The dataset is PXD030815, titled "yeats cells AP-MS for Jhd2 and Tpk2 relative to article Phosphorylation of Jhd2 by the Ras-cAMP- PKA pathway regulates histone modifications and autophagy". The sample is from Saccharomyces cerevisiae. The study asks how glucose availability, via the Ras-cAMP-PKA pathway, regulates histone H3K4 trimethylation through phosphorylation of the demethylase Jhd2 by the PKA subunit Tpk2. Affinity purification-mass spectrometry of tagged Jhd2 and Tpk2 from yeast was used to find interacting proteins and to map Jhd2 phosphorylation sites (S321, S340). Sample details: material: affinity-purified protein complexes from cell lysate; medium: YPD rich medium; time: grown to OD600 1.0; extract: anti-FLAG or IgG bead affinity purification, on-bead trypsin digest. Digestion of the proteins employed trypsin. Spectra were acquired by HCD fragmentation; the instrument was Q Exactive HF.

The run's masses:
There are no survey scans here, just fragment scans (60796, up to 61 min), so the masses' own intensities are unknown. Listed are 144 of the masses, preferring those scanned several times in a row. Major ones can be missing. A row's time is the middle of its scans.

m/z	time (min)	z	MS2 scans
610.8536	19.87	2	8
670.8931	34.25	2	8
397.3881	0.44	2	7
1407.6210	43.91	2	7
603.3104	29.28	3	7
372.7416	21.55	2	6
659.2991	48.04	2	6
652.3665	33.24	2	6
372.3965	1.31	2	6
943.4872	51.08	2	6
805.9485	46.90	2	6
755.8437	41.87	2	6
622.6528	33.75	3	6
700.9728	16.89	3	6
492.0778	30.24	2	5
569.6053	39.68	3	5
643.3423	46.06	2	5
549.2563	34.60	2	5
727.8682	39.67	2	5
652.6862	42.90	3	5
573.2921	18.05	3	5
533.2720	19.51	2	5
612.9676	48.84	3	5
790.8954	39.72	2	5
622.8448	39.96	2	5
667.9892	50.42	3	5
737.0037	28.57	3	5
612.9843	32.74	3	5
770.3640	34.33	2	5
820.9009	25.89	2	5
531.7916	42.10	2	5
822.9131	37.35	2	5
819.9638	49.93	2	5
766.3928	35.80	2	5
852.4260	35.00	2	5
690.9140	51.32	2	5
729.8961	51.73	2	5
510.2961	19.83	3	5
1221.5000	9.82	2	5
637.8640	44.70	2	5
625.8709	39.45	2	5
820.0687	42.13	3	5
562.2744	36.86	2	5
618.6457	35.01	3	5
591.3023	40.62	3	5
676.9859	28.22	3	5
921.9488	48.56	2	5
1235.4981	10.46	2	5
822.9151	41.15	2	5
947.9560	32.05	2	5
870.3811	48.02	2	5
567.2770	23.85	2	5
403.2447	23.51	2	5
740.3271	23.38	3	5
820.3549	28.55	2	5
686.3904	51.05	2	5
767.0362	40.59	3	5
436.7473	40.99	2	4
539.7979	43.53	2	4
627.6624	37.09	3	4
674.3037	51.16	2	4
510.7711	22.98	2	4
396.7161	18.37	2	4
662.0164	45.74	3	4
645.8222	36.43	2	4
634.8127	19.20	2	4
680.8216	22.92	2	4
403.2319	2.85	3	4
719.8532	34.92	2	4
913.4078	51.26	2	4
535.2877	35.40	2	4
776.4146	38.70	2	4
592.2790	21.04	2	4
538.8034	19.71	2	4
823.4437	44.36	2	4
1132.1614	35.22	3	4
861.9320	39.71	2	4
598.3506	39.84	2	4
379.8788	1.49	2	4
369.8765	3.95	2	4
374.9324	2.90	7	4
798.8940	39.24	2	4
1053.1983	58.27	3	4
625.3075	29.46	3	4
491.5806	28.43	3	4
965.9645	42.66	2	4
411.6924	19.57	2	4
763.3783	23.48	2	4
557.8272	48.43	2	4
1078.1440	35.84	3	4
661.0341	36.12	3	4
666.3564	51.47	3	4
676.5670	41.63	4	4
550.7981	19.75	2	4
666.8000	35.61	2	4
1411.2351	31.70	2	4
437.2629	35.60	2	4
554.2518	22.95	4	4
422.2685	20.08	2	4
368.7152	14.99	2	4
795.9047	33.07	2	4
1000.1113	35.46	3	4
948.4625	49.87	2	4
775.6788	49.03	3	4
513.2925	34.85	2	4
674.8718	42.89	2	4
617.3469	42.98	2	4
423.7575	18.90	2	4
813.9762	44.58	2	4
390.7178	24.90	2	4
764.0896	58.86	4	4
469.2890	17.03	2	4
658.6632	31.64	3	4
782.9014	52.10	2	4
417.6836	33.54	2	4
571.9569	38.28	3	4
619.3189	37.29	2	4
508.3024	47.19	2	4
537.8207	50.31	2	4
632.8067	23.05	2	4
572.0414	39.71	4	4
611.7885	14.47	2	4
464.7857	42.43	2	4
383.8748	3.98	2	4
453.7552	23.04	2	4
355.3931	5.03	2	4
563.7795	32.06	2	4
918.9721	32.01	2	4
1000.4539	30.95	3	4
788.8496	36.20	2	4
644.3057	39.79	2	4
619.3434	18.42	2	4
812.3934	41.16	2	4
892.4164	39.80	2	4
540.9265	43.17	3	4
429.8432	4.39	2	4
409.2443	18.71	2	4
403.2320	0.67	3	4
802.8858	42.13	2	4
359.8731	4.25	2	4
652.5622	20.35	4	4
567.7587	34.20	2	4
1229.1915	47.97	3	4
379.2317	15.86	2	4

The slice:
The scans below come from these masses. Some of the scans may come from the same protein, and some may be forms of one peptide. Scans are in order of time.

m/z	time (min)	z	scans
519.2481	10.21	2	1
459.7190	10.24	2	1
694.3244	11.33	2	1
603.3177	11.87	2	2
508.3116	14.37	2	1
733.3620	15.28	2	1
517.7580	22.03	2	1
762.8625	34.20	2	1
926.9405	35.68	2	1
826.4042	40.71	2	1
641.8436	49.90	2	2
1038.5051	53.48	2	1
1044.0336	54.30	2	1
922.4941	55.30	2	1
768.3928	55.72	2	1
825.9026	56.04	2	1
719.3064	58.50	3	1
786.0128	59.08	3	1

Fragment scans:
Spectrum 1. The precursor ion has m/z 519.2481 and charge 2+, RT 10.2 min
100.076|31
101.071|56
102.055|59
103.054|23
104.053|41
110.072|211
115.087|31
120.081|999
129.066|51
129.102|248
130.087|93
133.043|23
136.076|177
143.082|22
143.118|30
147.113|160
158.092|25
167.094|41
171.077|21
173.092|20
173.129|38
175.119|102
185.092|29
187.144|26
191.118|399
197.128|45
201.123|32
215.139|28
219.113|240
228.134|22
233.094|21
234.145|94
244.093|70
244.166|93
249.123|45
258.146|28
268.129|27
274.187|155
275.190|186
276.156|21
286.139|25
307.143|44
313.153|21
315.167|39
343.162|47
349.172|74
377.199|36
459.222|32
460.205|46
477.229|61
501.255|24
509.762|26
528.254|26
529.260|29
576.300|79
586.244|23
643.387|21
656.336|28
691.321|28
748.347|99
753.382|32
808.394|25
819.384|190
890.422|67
Ranked matches:
#1 FAAGDVQDSK, 99%
Ions assigned:
101.071: Imm-Q
115.087: internal AA-CO
120.081: Imm-F
129.066: internal AG
129.102: y1-H2O
130.087: y1-NH3
143.082: internal AA
147.113: y1
191.118: a2
219.113: b2
228.134: internal VQ
234.145: y2
244.093: internal QD
343.162: internal DVQ
349.172: y3
459.222: y4-H2O
460.205: y4-NH3
477.229: y4
576.300: y5
691.321: y6
748.347: y7
819.384: y8
890.422: y9

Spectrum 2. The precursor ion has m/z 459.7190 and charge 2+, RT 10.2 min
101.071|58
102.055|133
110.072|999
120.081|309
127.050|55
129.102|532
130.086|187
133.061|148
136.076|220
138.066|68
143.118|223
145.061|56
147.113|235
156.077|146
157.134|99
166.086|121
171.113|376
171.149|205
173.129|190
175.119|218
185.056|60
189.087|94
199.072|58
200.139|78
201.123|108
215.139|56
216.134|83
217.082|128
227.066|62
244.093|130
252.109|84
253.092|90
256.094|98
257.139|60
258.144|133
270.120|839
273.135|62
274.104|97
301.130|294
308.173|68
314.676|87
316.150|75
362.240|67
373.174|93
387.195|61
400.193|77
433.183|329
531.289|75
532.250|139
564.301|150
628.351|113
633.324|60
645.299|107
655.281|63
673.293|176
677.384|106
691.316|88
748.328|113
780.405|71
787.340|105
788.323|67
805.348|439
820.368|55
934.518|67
Ranked matches:
#1 IGSEVYHN, 99%
Ions assigned:
102.055: Imm-E
110.072: Imm-H
127.050: internal GS-H2O
133.061: y1
136.076: Imm-Y
143.118: a2
145.061: internal GS
171.113: b2
189.087: internal SE-CO
199.072: internal SE-H2O
217.082: internal SE
252.109: y2-H2O
253.092: y2-NH3
256.094: internal GSE-H2O
258.144: b3
270.120: y2
273.135: internal YH-CO
274.104: internal GSE
301.130: internal YH
316.150: internal SEV
373.174: internal GSEV
433.183: y3
532.250: y4
748.328: y6
787.340: y7-H2O
788.323: y7-NH3
805.348: y7

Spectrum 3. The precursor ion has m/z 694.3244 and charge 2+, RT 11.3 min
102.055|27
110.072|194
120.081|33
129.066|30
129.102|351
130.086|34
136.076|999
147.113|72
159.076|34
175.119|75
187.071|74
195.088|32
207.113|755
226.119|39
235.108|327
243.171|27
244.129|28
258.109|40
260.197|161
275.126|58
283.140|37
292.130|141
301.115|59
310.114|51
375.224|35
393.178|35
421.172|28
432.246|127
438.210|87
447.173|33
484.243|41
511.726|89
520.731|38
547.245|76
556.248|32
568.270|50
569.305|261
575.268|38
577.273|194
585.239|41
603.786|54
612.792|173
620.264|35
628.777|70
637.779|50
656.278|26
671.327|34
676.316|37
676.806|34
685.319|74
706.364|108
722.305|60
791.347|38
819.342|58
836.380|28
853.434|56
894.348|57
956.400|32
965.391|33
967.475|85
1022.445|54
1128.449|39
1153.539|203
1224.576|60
Ranked matches:
#1 YAGENFHHGDKL, 99%
Ions assigned:
102.055: Imm-E
110.072: Imm-H
120.081: Imm-F
129.066: internal AG
136.076: Imm-Y
159.076: internal GE-CO
187.071: internal GE
195.088: internal HG
207.113: a2
235.108: b2
243.171: y2-NH3
244.129: internal DK
258.109: internal AGE
260.197: y2
275.126: internal HH
292.130: b3
301.115: internal GEN
310.114: internal HGD
375.224: y3
393.178: a4
421.172: b4
432.246: y4
438.210: internal HGDK
447.173: internal HHGD
484.243: y8++
568.270: y10-H2O++
569.305: y5
577.273: y10++
603.786: y11-H2O++
612.792: y11++
620.264: b11-NH3++
628.777: b11++
685.319: precursor-H2O++
706.364: y6
791.347: a7
819.342: b7
853.434: y7
956.400: b8
967.475: y8
1128.449: b10
1153.539: y10
1224.576: y11

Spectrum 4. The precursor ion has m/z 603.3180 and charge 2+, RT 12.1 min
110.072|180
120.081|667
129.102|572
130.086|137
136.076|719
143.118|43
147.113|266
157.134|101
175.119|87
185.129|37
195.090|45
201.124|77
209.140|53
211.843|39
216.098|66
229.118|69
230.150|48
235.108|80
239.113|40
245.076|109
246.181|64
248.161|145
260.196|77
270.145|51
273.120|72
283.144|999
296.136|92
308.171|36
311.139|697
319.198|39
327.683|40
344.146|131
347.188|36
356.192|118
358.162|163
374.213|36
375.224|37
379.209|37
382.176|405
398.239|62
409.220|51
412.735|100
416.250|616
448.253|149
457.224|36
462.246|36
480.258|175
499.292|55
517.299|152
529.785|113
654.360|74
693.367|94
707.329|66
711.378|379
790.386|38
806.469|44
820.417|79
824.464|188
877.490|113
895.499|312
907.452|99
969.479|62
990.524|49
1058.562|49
Ranked matches:
#1 FYAIGHTPATK, 99%
Ions assigned:
110.072: Imm-H
120.081: Imm-F
129.102: y1-H2O
130.086: y1-NH3
136.076: Imm-Y
147.113: y1
157.134: internal AI-CO
185.129: internal AI
195.090: internal GH
230.150: y2-H2O
235.108: internal YA
239.113: internal HT
248.161: y2
270.145: internal TPA
283.144: a2
296.136: internal GHT
308.171: internal IGH
311.139: b2
319.198: y3
327.683: y6++
347.188: y7-H2O++
356.192: y7++
379.209: internal AIGH
382.176: b3
398.239: y4-H2O
409.220: internal IGHT
412.735: y8++
416.250: y4
448.253: y9++
499.292: y5-H2O
517.299: y5
529.785: y10++
654.360: y6
693.367: y7-H2O
711.378: y7
790.386: b7
824.464: y8
877.490: y9-H2O
895.499: y9
1058.562: y10

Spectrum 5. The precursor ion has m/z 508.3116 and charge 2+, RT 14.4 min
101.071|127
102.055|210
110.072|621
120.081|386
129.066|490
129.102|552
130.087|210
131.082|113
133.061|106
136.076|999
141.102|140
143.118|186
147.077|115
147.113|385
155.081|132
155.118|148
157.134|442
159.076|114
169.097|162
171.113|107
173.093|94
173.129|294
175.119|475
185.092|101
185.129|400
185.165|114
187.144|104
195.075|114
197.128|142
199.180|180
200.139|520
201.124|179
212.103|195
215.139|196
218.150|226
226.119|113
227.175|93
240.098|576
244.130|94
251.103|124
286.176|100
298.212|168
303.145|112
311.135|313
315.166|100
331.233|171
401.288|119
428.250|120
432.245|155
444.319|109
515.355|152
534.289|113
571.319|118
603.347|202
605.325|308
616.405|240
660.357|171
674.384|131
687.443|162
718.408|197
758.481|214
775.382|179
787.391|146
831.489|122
Ranked matches:
#1 AIILATGASAK, 99%
Ions assigned:
129.102: y1-H2O
130.087: y1-NH3
147.113: y1
157.134: a2
185.129: b2
200.139: y2-H2O
201.124: y2-NH3
218.150: y2
298.212: b3
534.289: y6
605.325: y7
718.408: y8
831.489: y9

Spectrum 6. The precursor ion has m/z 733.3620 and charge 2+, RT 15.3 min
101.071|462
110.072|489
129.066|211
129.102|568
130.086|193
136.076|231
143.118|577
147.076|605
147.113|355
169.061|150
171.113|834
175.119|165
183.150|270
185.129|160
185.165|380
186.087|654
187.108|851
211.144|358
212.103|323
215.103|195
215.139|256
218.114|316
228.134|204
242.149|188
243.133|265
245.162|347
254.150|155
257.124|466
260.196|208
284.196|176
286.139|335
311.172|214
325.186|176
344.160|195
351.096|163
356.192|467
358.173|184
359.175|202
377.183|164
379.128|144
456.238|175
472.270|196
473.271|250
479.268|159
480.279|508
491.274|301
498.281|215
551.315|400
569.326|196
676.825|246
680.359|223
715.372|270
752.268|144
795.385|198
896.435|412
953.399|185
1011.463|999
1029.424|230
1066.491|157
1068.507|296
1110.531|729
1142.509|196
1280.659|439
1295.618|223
Ranked matches:
#1 VAGQVDTDEAGYIK, 99%
Ions assigned:
101.071: Imm-Q
129.102: y1-H2O
130.086: y1-NH3
136.076: Imm-Y
143.118: a2
147.113: y1
171.113: b2
228.134: b3
257.124: internal AGQ
260.196: y2
356.192: b4
480.279: y4
551.315: y5
680.359: y6
795.385: y7
896.435: y8
1011.463: y9
1110.531: y10
1295.618: y12

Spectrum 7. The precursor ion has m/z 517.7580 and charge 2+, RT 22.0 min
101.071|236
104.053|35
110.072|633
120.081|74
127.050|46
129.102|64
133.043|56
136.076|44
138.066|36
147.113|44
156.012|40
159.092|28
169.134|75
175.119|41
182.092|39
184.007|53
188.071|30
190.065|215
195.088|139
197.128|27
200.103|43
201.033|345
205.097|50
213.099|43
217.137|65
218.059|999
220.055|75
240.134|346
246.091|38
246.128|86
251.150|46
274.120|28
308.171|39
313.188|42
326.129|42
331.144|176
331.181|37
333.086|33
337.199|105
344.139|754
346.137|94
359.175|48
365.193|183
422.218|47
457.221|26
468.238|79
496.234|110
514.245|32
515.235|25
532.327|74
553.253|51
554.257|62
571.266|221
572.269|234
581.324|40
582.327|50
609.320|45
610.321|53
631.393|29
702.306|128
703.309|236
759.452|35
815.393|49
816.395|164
Ranked matches:
#1 C(+57.02)DGAVPIFR, 65%
Ions assigned:
120.081: Imm-F
133.043: a1
175.119: y1
333.086: b3
532.327: y4
631.393: y5
759.452: y7

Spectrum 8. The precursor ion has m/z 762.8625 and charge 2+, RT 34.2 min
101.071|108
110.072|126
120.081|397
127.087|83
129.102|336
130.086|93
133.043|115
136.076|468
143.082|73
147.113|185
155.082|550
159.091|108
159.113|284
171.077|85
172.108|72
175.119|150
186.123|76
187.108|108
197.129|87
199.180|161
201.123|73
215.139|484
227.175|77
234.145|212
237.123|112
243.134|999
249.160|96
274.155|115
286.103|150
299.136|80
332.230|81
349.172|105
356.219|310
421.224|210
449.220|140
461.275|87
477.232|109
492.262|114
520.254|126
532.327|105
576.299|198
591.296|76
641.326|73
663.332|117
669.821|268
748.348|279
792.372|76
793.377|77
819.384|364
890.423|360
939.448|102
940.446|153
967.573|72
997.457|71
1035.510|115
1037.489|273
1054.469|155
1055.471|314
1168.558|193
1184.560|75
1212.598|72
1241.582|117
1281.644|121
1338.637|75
Relative to scan 1, the neutral mass is about 487.23 Da heavier. Recurring here: that scan's y1, y2, y3, y4, y5, y7, y8 and y9.
Ranked matches:
#1 SVPGFFAAGDVQDSK, 90%
Ions assigned:
101.071: Imm-Q
120.081: Imm-F
129.102: y1-H2O
130.086: y1-NH3
147.113: y1
159.113: a2
187.108: b2
234.145: y2
349.172: y3
449.220: internal PGFF
477.232: y4
520.254: internal PGFFA
576.299: y5
591.296: internal PGFFAA
669.821: y13++
748.348: y7
819.384: y8
890.423: y9
1037.489: y10
1184.560: y11
1241.582: y12
1338.637: y13

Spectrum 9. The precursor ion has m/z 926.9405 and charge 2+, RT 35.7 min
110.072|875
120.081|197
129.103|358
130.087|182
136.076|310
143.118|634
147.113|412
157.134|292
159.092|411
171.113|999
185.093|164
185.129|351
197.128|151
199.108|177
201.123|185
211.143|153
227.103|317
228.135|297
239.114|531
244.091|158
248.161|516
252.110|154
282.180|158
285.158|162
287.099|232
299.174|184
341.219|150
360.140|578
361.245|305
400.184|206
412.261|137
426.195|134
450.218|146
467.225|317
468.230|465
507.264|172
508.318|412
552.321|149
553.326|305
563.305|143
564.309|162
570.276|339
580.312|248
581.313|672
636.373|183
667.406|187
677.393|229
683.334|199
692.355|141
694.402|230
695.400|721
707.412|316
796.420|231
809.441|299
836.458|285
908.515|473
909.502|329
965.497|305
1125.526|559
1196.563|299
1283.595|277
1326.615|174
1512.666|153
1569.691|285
Ranked matches:
#1 AVIGGGDSAC(+57.02)EEAQFLTK, 99%
Ions assigned:
120.081: Imm-F
129.103: y1-H2O
130.087: y1-NH3
143.118: a2
147.113: y1
171.113: b2
228.135: internal IGG
248.161: y2
285.158: internal IGGG
287.099: internal GGGD
341.219: b4
361.245: y3
508.318: y4
636.373: y5
707.412: y6
836.458: y7
965.497: y8
1125.526: y9
1196.563: y10
1283.595: y11
1512.666: y14
1569.691: y15

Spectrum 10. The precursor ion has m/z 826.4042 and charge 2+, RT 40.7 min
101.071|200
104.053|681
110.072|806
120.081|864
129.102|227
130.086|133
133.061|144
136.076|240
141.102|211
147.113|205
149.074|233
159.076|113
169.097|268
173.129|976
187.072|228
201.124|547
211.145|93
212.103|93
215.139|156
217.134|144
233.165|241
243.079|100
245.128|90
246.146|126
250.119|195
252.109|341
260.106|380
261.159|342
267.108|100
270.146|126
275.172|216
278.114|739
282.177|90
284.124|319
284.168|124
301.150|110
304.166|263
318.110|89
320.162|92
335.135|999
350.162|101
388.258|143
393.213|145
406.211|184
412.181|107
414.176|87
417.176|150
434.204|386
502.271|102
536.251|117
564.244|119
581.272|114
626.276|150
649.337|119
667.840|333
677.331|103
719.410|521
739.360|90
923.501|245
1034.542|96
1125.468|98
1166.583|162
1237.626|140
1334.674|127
Ranked matches: none found

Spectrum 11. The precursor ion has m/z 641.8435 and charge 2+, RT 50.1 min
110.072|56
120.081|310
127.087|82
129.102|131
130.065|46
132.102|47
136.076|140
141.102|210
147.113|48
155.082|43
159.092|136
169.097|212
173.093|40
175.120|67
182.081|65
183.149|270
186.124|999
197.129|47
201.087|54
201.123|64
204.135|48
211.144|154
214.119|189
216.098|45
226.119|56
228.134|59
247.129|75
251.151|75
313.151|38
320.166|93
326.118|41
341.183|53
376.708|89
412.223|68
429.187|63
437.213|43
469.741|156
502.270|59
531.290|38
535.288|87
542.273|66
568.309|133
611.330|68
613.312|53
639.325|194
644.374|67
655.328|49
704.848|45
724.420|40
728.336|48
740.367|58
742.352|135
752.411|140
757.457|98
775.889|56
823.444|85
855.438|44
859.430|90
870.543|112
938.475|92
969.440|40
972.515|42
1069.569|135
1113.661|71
Ranked matches:
#1 NVPLYQHLADL, 99%
Ions assigned:
110.072: Imm-H
132.102: y1
136.076: Imm-Y
186.124: a2
214.119: b2
247.129: y2
429.187: internal YQH
437.213: internal HLAD
502.270: internal PLYQ
535.288: y9++
542.273: internal LYQH
568.309: y5
639.325: internal PLYQH
752.411: internal PLYQHL
859.430: y7
972.515: y8
1069.569: y9

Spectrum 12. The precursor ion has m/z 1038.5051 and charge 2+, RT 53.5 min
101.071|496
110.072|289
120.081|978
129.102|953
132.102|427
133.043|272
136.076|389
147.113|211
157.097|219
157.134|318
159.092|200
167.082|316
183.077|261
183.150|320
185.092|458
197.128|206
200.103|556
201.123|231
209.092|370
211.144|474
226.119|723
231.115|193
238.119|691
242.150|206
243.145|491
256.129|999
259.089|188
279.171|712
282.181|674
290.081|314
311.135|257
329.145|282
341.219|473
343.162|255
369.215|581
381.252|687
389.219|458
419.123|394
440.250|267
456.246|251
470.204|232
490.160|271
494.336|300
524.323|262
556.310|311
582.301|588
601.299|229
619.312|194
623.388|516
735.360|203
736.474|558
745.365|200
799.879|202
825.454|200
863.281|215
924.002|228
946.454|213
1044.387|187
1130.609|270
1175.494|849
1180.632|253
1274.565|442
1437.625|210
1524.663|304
Ranked matches:
#1 NKPLAVIGGGDSAC(+57.02)EEAQFL, 90%
Ions assigned:
101.071: Imm-Q
120.081: Imm-F
132.102: y1
133.043: Imm-C(cam)
226.119: b2-NH3
243.145: b2
279.171: y2
282.181: internal PLA
311.135: internal EAQ-H2O
329.145: internal EAQ
341.219: internal AVIG
381.252: internal PLAV
389.219: y3-H2O
419.123: internal C(+57.02)EE
490.160: internal AC(+57.02)EE
494.336: internal PLAVI
524.323: b5
582.301: b13-NH3++
623.388: b6
735.360: b15++
736.474: b7
799.879: b16++
1180.632: b13

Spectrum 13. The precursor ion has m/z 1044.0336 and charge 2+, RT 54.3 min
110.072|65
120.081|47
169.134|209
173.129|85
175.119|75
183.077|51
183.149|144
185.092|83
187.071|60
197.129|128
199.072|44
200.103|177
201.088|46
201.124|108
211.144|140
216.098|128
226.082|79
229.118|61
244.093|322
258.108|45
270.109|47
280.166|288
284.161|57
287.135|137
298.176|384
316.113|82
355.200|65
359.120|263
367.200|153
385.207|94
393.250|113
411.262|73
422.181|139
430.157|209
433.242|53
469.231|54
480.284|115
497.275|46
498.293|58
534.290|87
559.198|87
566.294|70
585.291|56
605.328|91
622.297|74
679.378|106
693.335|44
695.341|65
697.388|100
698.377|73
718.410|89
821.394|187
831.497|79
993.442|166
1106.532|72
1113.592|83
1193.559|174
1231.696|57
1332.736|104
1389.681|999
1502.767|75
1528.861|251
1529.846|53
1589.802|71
Against scan 5, this peptide measures about 1071.44 Da heavier. Recurring here: that scan's y6, y7, y8 and y9.
Ranked matches:
#1 NEDAEPVTTDAIILATGASAK, 99%
Ions assigned:
201.124: y2-NH3
216.098: a2
226.082: b2-H2O
244.093: b2
280.166: internal PVT-H2O
287.135: internal GASA
298.176: internal PVT
316.113: internal EDA
359.120: b3
430.157: b4
433.242: y5
534.290: y6
559.198: b5
585.291: internal PVTTDA
605.328: y7
718.410: y8
831.497: y9
1231.696: y13
1332.736: y14
1528.861: y16

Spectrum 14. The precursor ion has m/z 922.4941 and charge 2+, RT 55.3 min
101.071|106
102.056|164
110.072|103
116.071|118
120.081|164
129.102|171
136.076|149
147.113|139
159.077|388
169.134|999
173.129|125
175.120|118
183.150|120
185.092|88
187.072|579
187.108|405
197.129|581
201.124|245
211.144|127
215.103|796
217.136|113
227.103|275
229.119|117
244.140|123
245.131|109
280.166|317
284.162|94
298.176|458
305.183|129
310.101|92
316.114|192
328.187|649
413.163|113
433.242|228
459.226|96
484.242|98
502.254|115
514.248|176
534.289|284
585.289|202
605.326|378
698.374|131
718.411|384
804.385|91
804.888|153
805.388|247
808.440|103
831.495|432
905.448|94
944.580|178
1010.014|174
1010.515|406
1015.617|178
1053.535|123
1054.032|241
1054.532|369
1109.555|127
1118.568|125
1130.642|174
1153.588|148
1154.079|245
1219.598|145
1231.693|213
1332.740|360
Compared with scan 13, the neutral mass is about 243.08 Da lighter. Shared peaks include scan 13's y5, y6, y7, y8, y9, y13 and y14. Moved by the same mass: that scan's b4 to 187.072 (b2 here), b5 to 316.114 (b3 here).
Ranked matches:
#1 DAEPVTTDAIILATGASAK, 90%
Ions assigned:
102.056: Imm-E
129.102: y1-H2O
147.113: y1
159.077: a2
187.072: b2
201.124: y2-NH3
280.166: internal PVT-H2O
298.176: internal PVT
305.183: y3
316.114: b3
433.242: y5
514.248: internal PVTTD
534.289: y6
585.289: internal PVTTDA
605.326: y7
718.411: y8
831.495: y9
944.580: y10
1015.617: y11
1130.642: y12
1231.693: y13
1332.740: y14

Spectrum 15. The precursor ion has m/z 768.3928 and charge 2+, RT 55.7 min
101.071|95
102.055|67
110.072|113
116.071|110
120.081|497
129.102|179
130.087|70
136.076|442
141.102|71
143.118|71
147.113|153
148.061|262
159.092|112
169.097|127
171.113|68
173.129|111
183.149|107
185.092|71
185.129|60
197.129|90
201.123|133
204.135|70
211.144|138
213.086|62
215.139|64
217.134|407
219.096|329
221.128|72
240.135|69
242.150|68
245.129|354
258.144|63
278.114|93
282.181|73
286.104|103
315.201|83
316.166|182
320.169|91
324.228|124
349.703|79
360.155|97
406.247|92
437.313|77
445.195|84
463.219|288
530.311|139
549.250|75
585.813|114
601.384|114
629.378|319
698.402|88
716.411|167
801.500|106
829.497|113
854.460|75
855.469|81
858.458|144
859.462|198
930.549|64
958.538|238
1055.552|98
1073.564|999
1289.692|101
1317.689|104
Ranked matches:
#1 RYPIVSIEDPFAE, 99%
Ions assigned:
102.055: Imm-E
120.081: Imm-F
136.076: Imm-Y
148.061: y1
173.129: internal SI-CO
183.149: internal PI-CO
185.092: internal DP-CO
201.123: internal SI
211.144: internal PI
213.086: internal DP
217.134: internal PF-CO
219.096: y2
245.129: internal PF
316.166: internal PFA
320.169: b2
349.703: b6-H2O++
360.155: internal DPF
406.247: b7-H2O++
445.195: internal SIED
463.219: y4
530.311: b4
585.813: b10++
601.384: a5
629.378: b5
698.402: b6-H2O
716.411: b6
801.500: a7
829.497: b7
930.549: a8
958.538: b8
1055.552: b9-H2O
1073.564: b9
1289.692: a11
1317.689: b11

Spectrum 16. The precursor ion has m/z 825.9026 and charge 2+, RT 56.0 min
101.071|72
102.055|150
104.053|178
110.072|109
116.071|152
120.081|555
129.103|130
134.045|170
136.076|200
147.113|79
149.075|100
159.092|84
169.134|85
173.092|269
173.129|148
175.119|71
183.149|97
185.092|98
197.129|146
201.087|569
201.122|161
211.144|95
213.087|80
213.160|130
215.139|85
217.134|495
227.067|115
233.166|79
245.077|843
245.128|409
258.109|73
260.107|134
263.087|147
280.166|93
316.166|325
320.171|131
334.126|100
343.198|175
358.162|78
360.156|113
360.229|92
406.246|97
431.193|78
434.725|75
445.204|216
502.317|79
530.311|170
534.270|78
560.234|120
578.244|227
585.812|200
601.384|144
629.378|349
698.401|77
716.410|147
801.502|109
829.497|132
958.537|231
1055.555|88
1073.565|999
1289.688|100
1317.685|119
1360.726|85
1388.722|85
Against scan 15, this peptide measures about 115.02 Da heavier. The peaks in common include that scan's b4, b5, b6, b7, b8, b9, b10++ and b11. Moved by the same mass: that scan's y1 to 263.087 (y2 here), y2 to 334.126 (y3 here), y4 to 578.244 (y5 here).
Ranked matches:
#1 RYPIVSIEDPFAED, 99%
Ions assigned:
102.055: Imm-E
120.081: Imm-F
134.045: y1
136.076: Imm-Y
173.092: internal AE-CO
173.129: internal SI-CO
183.149: internal PI-CO
185.092: internal DP-CO
201.087: internal AE
201.122: internal SI
211.144: internal PI
213.087: internal DP
213.160: internal IV
217.134: internal PF-CO
245.077: y2-H2O
245.128: internal PF
263.087: y2
316.166: internal PFA
320.171: b2
334.126: y3
358.162: internal IED
360.156: internal DPF
406.246: b7-H2O++
431.193: internal DPFA
502.317: a4
530.311: b4
560.234: y5-H2O
578.244: y5
585.812: b10++
601.384: a5
629.378: b5
698.401: b6-H2O
716.410: b6
801.502: a7
829.497: b7
958.537: b8
1055.555: b9-H2O
1073.565: b9
1289.688: a11
1317.685: b11
1360.726: a12
1388.722: b12

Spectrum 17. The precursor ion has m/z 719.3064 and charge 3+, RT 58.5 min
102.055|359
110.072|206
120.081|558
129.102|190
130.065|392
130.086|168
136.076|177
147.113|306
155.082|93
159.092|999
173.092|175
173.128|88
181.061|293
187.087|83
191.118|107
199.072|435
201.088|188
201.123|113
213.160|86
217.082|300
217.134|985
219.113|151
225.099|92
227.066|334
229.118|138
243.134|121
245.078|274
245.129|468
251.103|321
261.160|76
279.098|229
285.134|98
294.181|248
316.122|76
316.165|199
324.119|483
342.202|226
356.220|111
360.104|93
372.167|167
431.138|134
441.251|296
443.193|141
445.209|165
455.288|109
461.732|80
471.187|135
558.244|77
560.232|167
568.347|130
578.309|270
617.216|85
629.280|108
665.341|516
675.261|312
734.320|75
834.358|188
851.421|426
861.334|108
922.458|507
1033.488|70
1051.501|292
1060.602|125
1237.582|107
Ranked matches:
#1 EDPFAEDDWEAWSHFFK, 99%
Ions assigned:
102.055: a1
110.072: Imm-H
120.081: Imm-F
129.102: y1-H2O
130.086: y1-NH3
147.113: y1
159.092: Imm-W
173.092: internal AE-CO
191.118: internal FA-CO
201.088: internal AE
217.082: a2
217.134: internal PF-CO
219.113: internal FA
225.099: internal SH
227.066: b2-H2O
245.078: b2
245.129: internal PF
285.134: internal HF
294.181: y2
316.165: internal PFA
324.119: b3-H2O
360.104: internal EDD
372.167: internal SHF
441.251: y3
445.209: internal PFAE
461.732: y7++
471.187: b4-H2O
558.244: internal WSHF
560.232: b5
578.309: y4
665.341: y5
675.261: internal PFAEDD
734.320: y11++
834.358: y13++
851.421: y6
922.458: y7
1033.488: y8-H2O
1051.501: y8
1237.582: y9

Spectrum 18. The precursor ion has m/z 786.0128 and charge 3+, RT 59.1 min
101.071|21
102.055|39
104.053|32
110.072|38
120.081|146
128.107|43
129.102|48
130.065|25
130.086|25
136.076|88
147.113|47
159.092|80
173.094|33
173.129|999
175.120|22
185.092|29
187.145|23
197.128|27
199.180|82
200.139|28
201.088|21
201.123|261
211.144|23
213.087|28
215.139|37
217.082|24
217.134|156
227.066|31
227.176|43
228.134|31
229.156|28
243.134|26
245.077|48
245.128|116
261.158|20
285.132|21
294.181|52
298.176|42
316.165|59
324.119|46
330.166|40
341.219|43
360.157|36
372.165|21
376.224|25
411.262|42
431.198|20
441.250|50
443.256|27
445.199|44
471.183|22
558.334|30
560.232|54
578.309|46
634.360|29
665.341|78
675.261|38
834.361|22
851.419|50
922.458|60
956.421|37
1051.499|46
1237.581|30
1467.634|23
Against scan 17, this peptide measures about 200.12 Da heavier. Shared peaks include that scan's y3, y4, y5, y6, y7, y8, y9 and y13++.
Ranked matches:
#1 SIEDPFAEDDWEAWSHFFK, 99%
Ions assigned:
102.055: Imm-E
110.072: Imm-H
120.081: Imm-F
129.102: y1-H2O
130.086: y1-NH3
147.113: y1
159.092: Imm-W
173.094: internal AE-CO
173.129: a2
185.092: internal DP-CO
201.088: internal AE
201.123: b2
213.087: internal DP
215.139: internal IE-CO
217.082: internal ED-CO
217.134: internal PF-CO
227.066: internal ED-H2O
243.134: internal IE
245.077: internal ED
245.128: internal PF
285.132: internal HF
294.181: y2
316.165: internal PFA
330.166: b3
360.157: internal DPF
372.165: internal SHF
441.250: y3
560.232: internal PFAED
578.309: y4
665.341: y5
675.261: internal PFAEDD
834.361: y13++
851.419: y6
922.458: y7
956.421: y15++
1051.499: y8
1237.581: y9
1467.634: y11

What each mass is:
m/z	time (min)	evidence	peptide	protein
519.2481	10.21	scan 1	FAAGDVQDSK	TRR1
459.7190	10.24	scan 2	IGSEVYHN	ENO2 (or a close relative)
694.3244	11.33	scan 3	YAGENFHHGDKL	ENO2
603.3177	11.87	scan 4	FYAIGHTPATK	TRR1
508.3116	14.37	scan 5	AIILATGASAK	TRR1 (or a close relative)
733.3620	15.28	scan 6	VAGQVDTDEAGYIK	TRR1
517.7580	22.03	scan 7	C(+57.02)DGAVPIFR (uncertain)	TRR1 (or a close relative), if the peptide is right
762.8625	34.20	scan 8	SVPGFFAAGDVQDSK	TRR1
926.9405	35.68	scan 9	AVIGGGDSAC(+57.02)EEAQFLTK	TRR1
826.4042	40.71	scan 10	not assigned	-
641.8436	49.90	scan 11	NVPLYQHLADL	ENO2
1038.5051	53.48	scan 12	NKPLAVIGGGDSAC(+57.02)EEAQFL	TRR1
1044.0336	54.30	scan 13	NEDAEPVTTDAIILATGASAK	TRR1 (or a close relative)
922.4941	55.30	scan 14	DAEPVTTDAIILATGASAK	TRR1 (or a close relative)
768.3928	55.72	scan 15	RYPIVSIEDPFAE	ENO2 (or a close relative)
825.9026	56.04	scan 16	RYPIVSIEDPFAED	ENO2 (or a close relative)
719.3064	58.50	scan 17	EDPFAEDDWEAWSHFFK	ENO2 (or a close relative)
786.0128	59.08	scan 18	SIEDPFAEDDWEAWSHFFK	ENO2 (or a close relative)

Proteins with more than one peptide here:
- Scans 1, 4, 5, 6, 8, 9, 12, 13 and 14: 9 peptides of Thioredoxin reductase 1 (TRR1, P29509). These scans cover residues 104-124, 154-175, 245-255, 257-270 and 279-293 of its 319 residues. 3 of the peptides could also come from a close relative. Scan 7 may belong here too.
- Scans 2, 3, 11, 15, 16, 17 and 18: 7 peptides of Enolase 2 (ENO2, P00925). These scans cover residues 127-137, 186-193, 289-312 and 426-437 of its 437 residues. 5 of the peptides could also come from a close relative.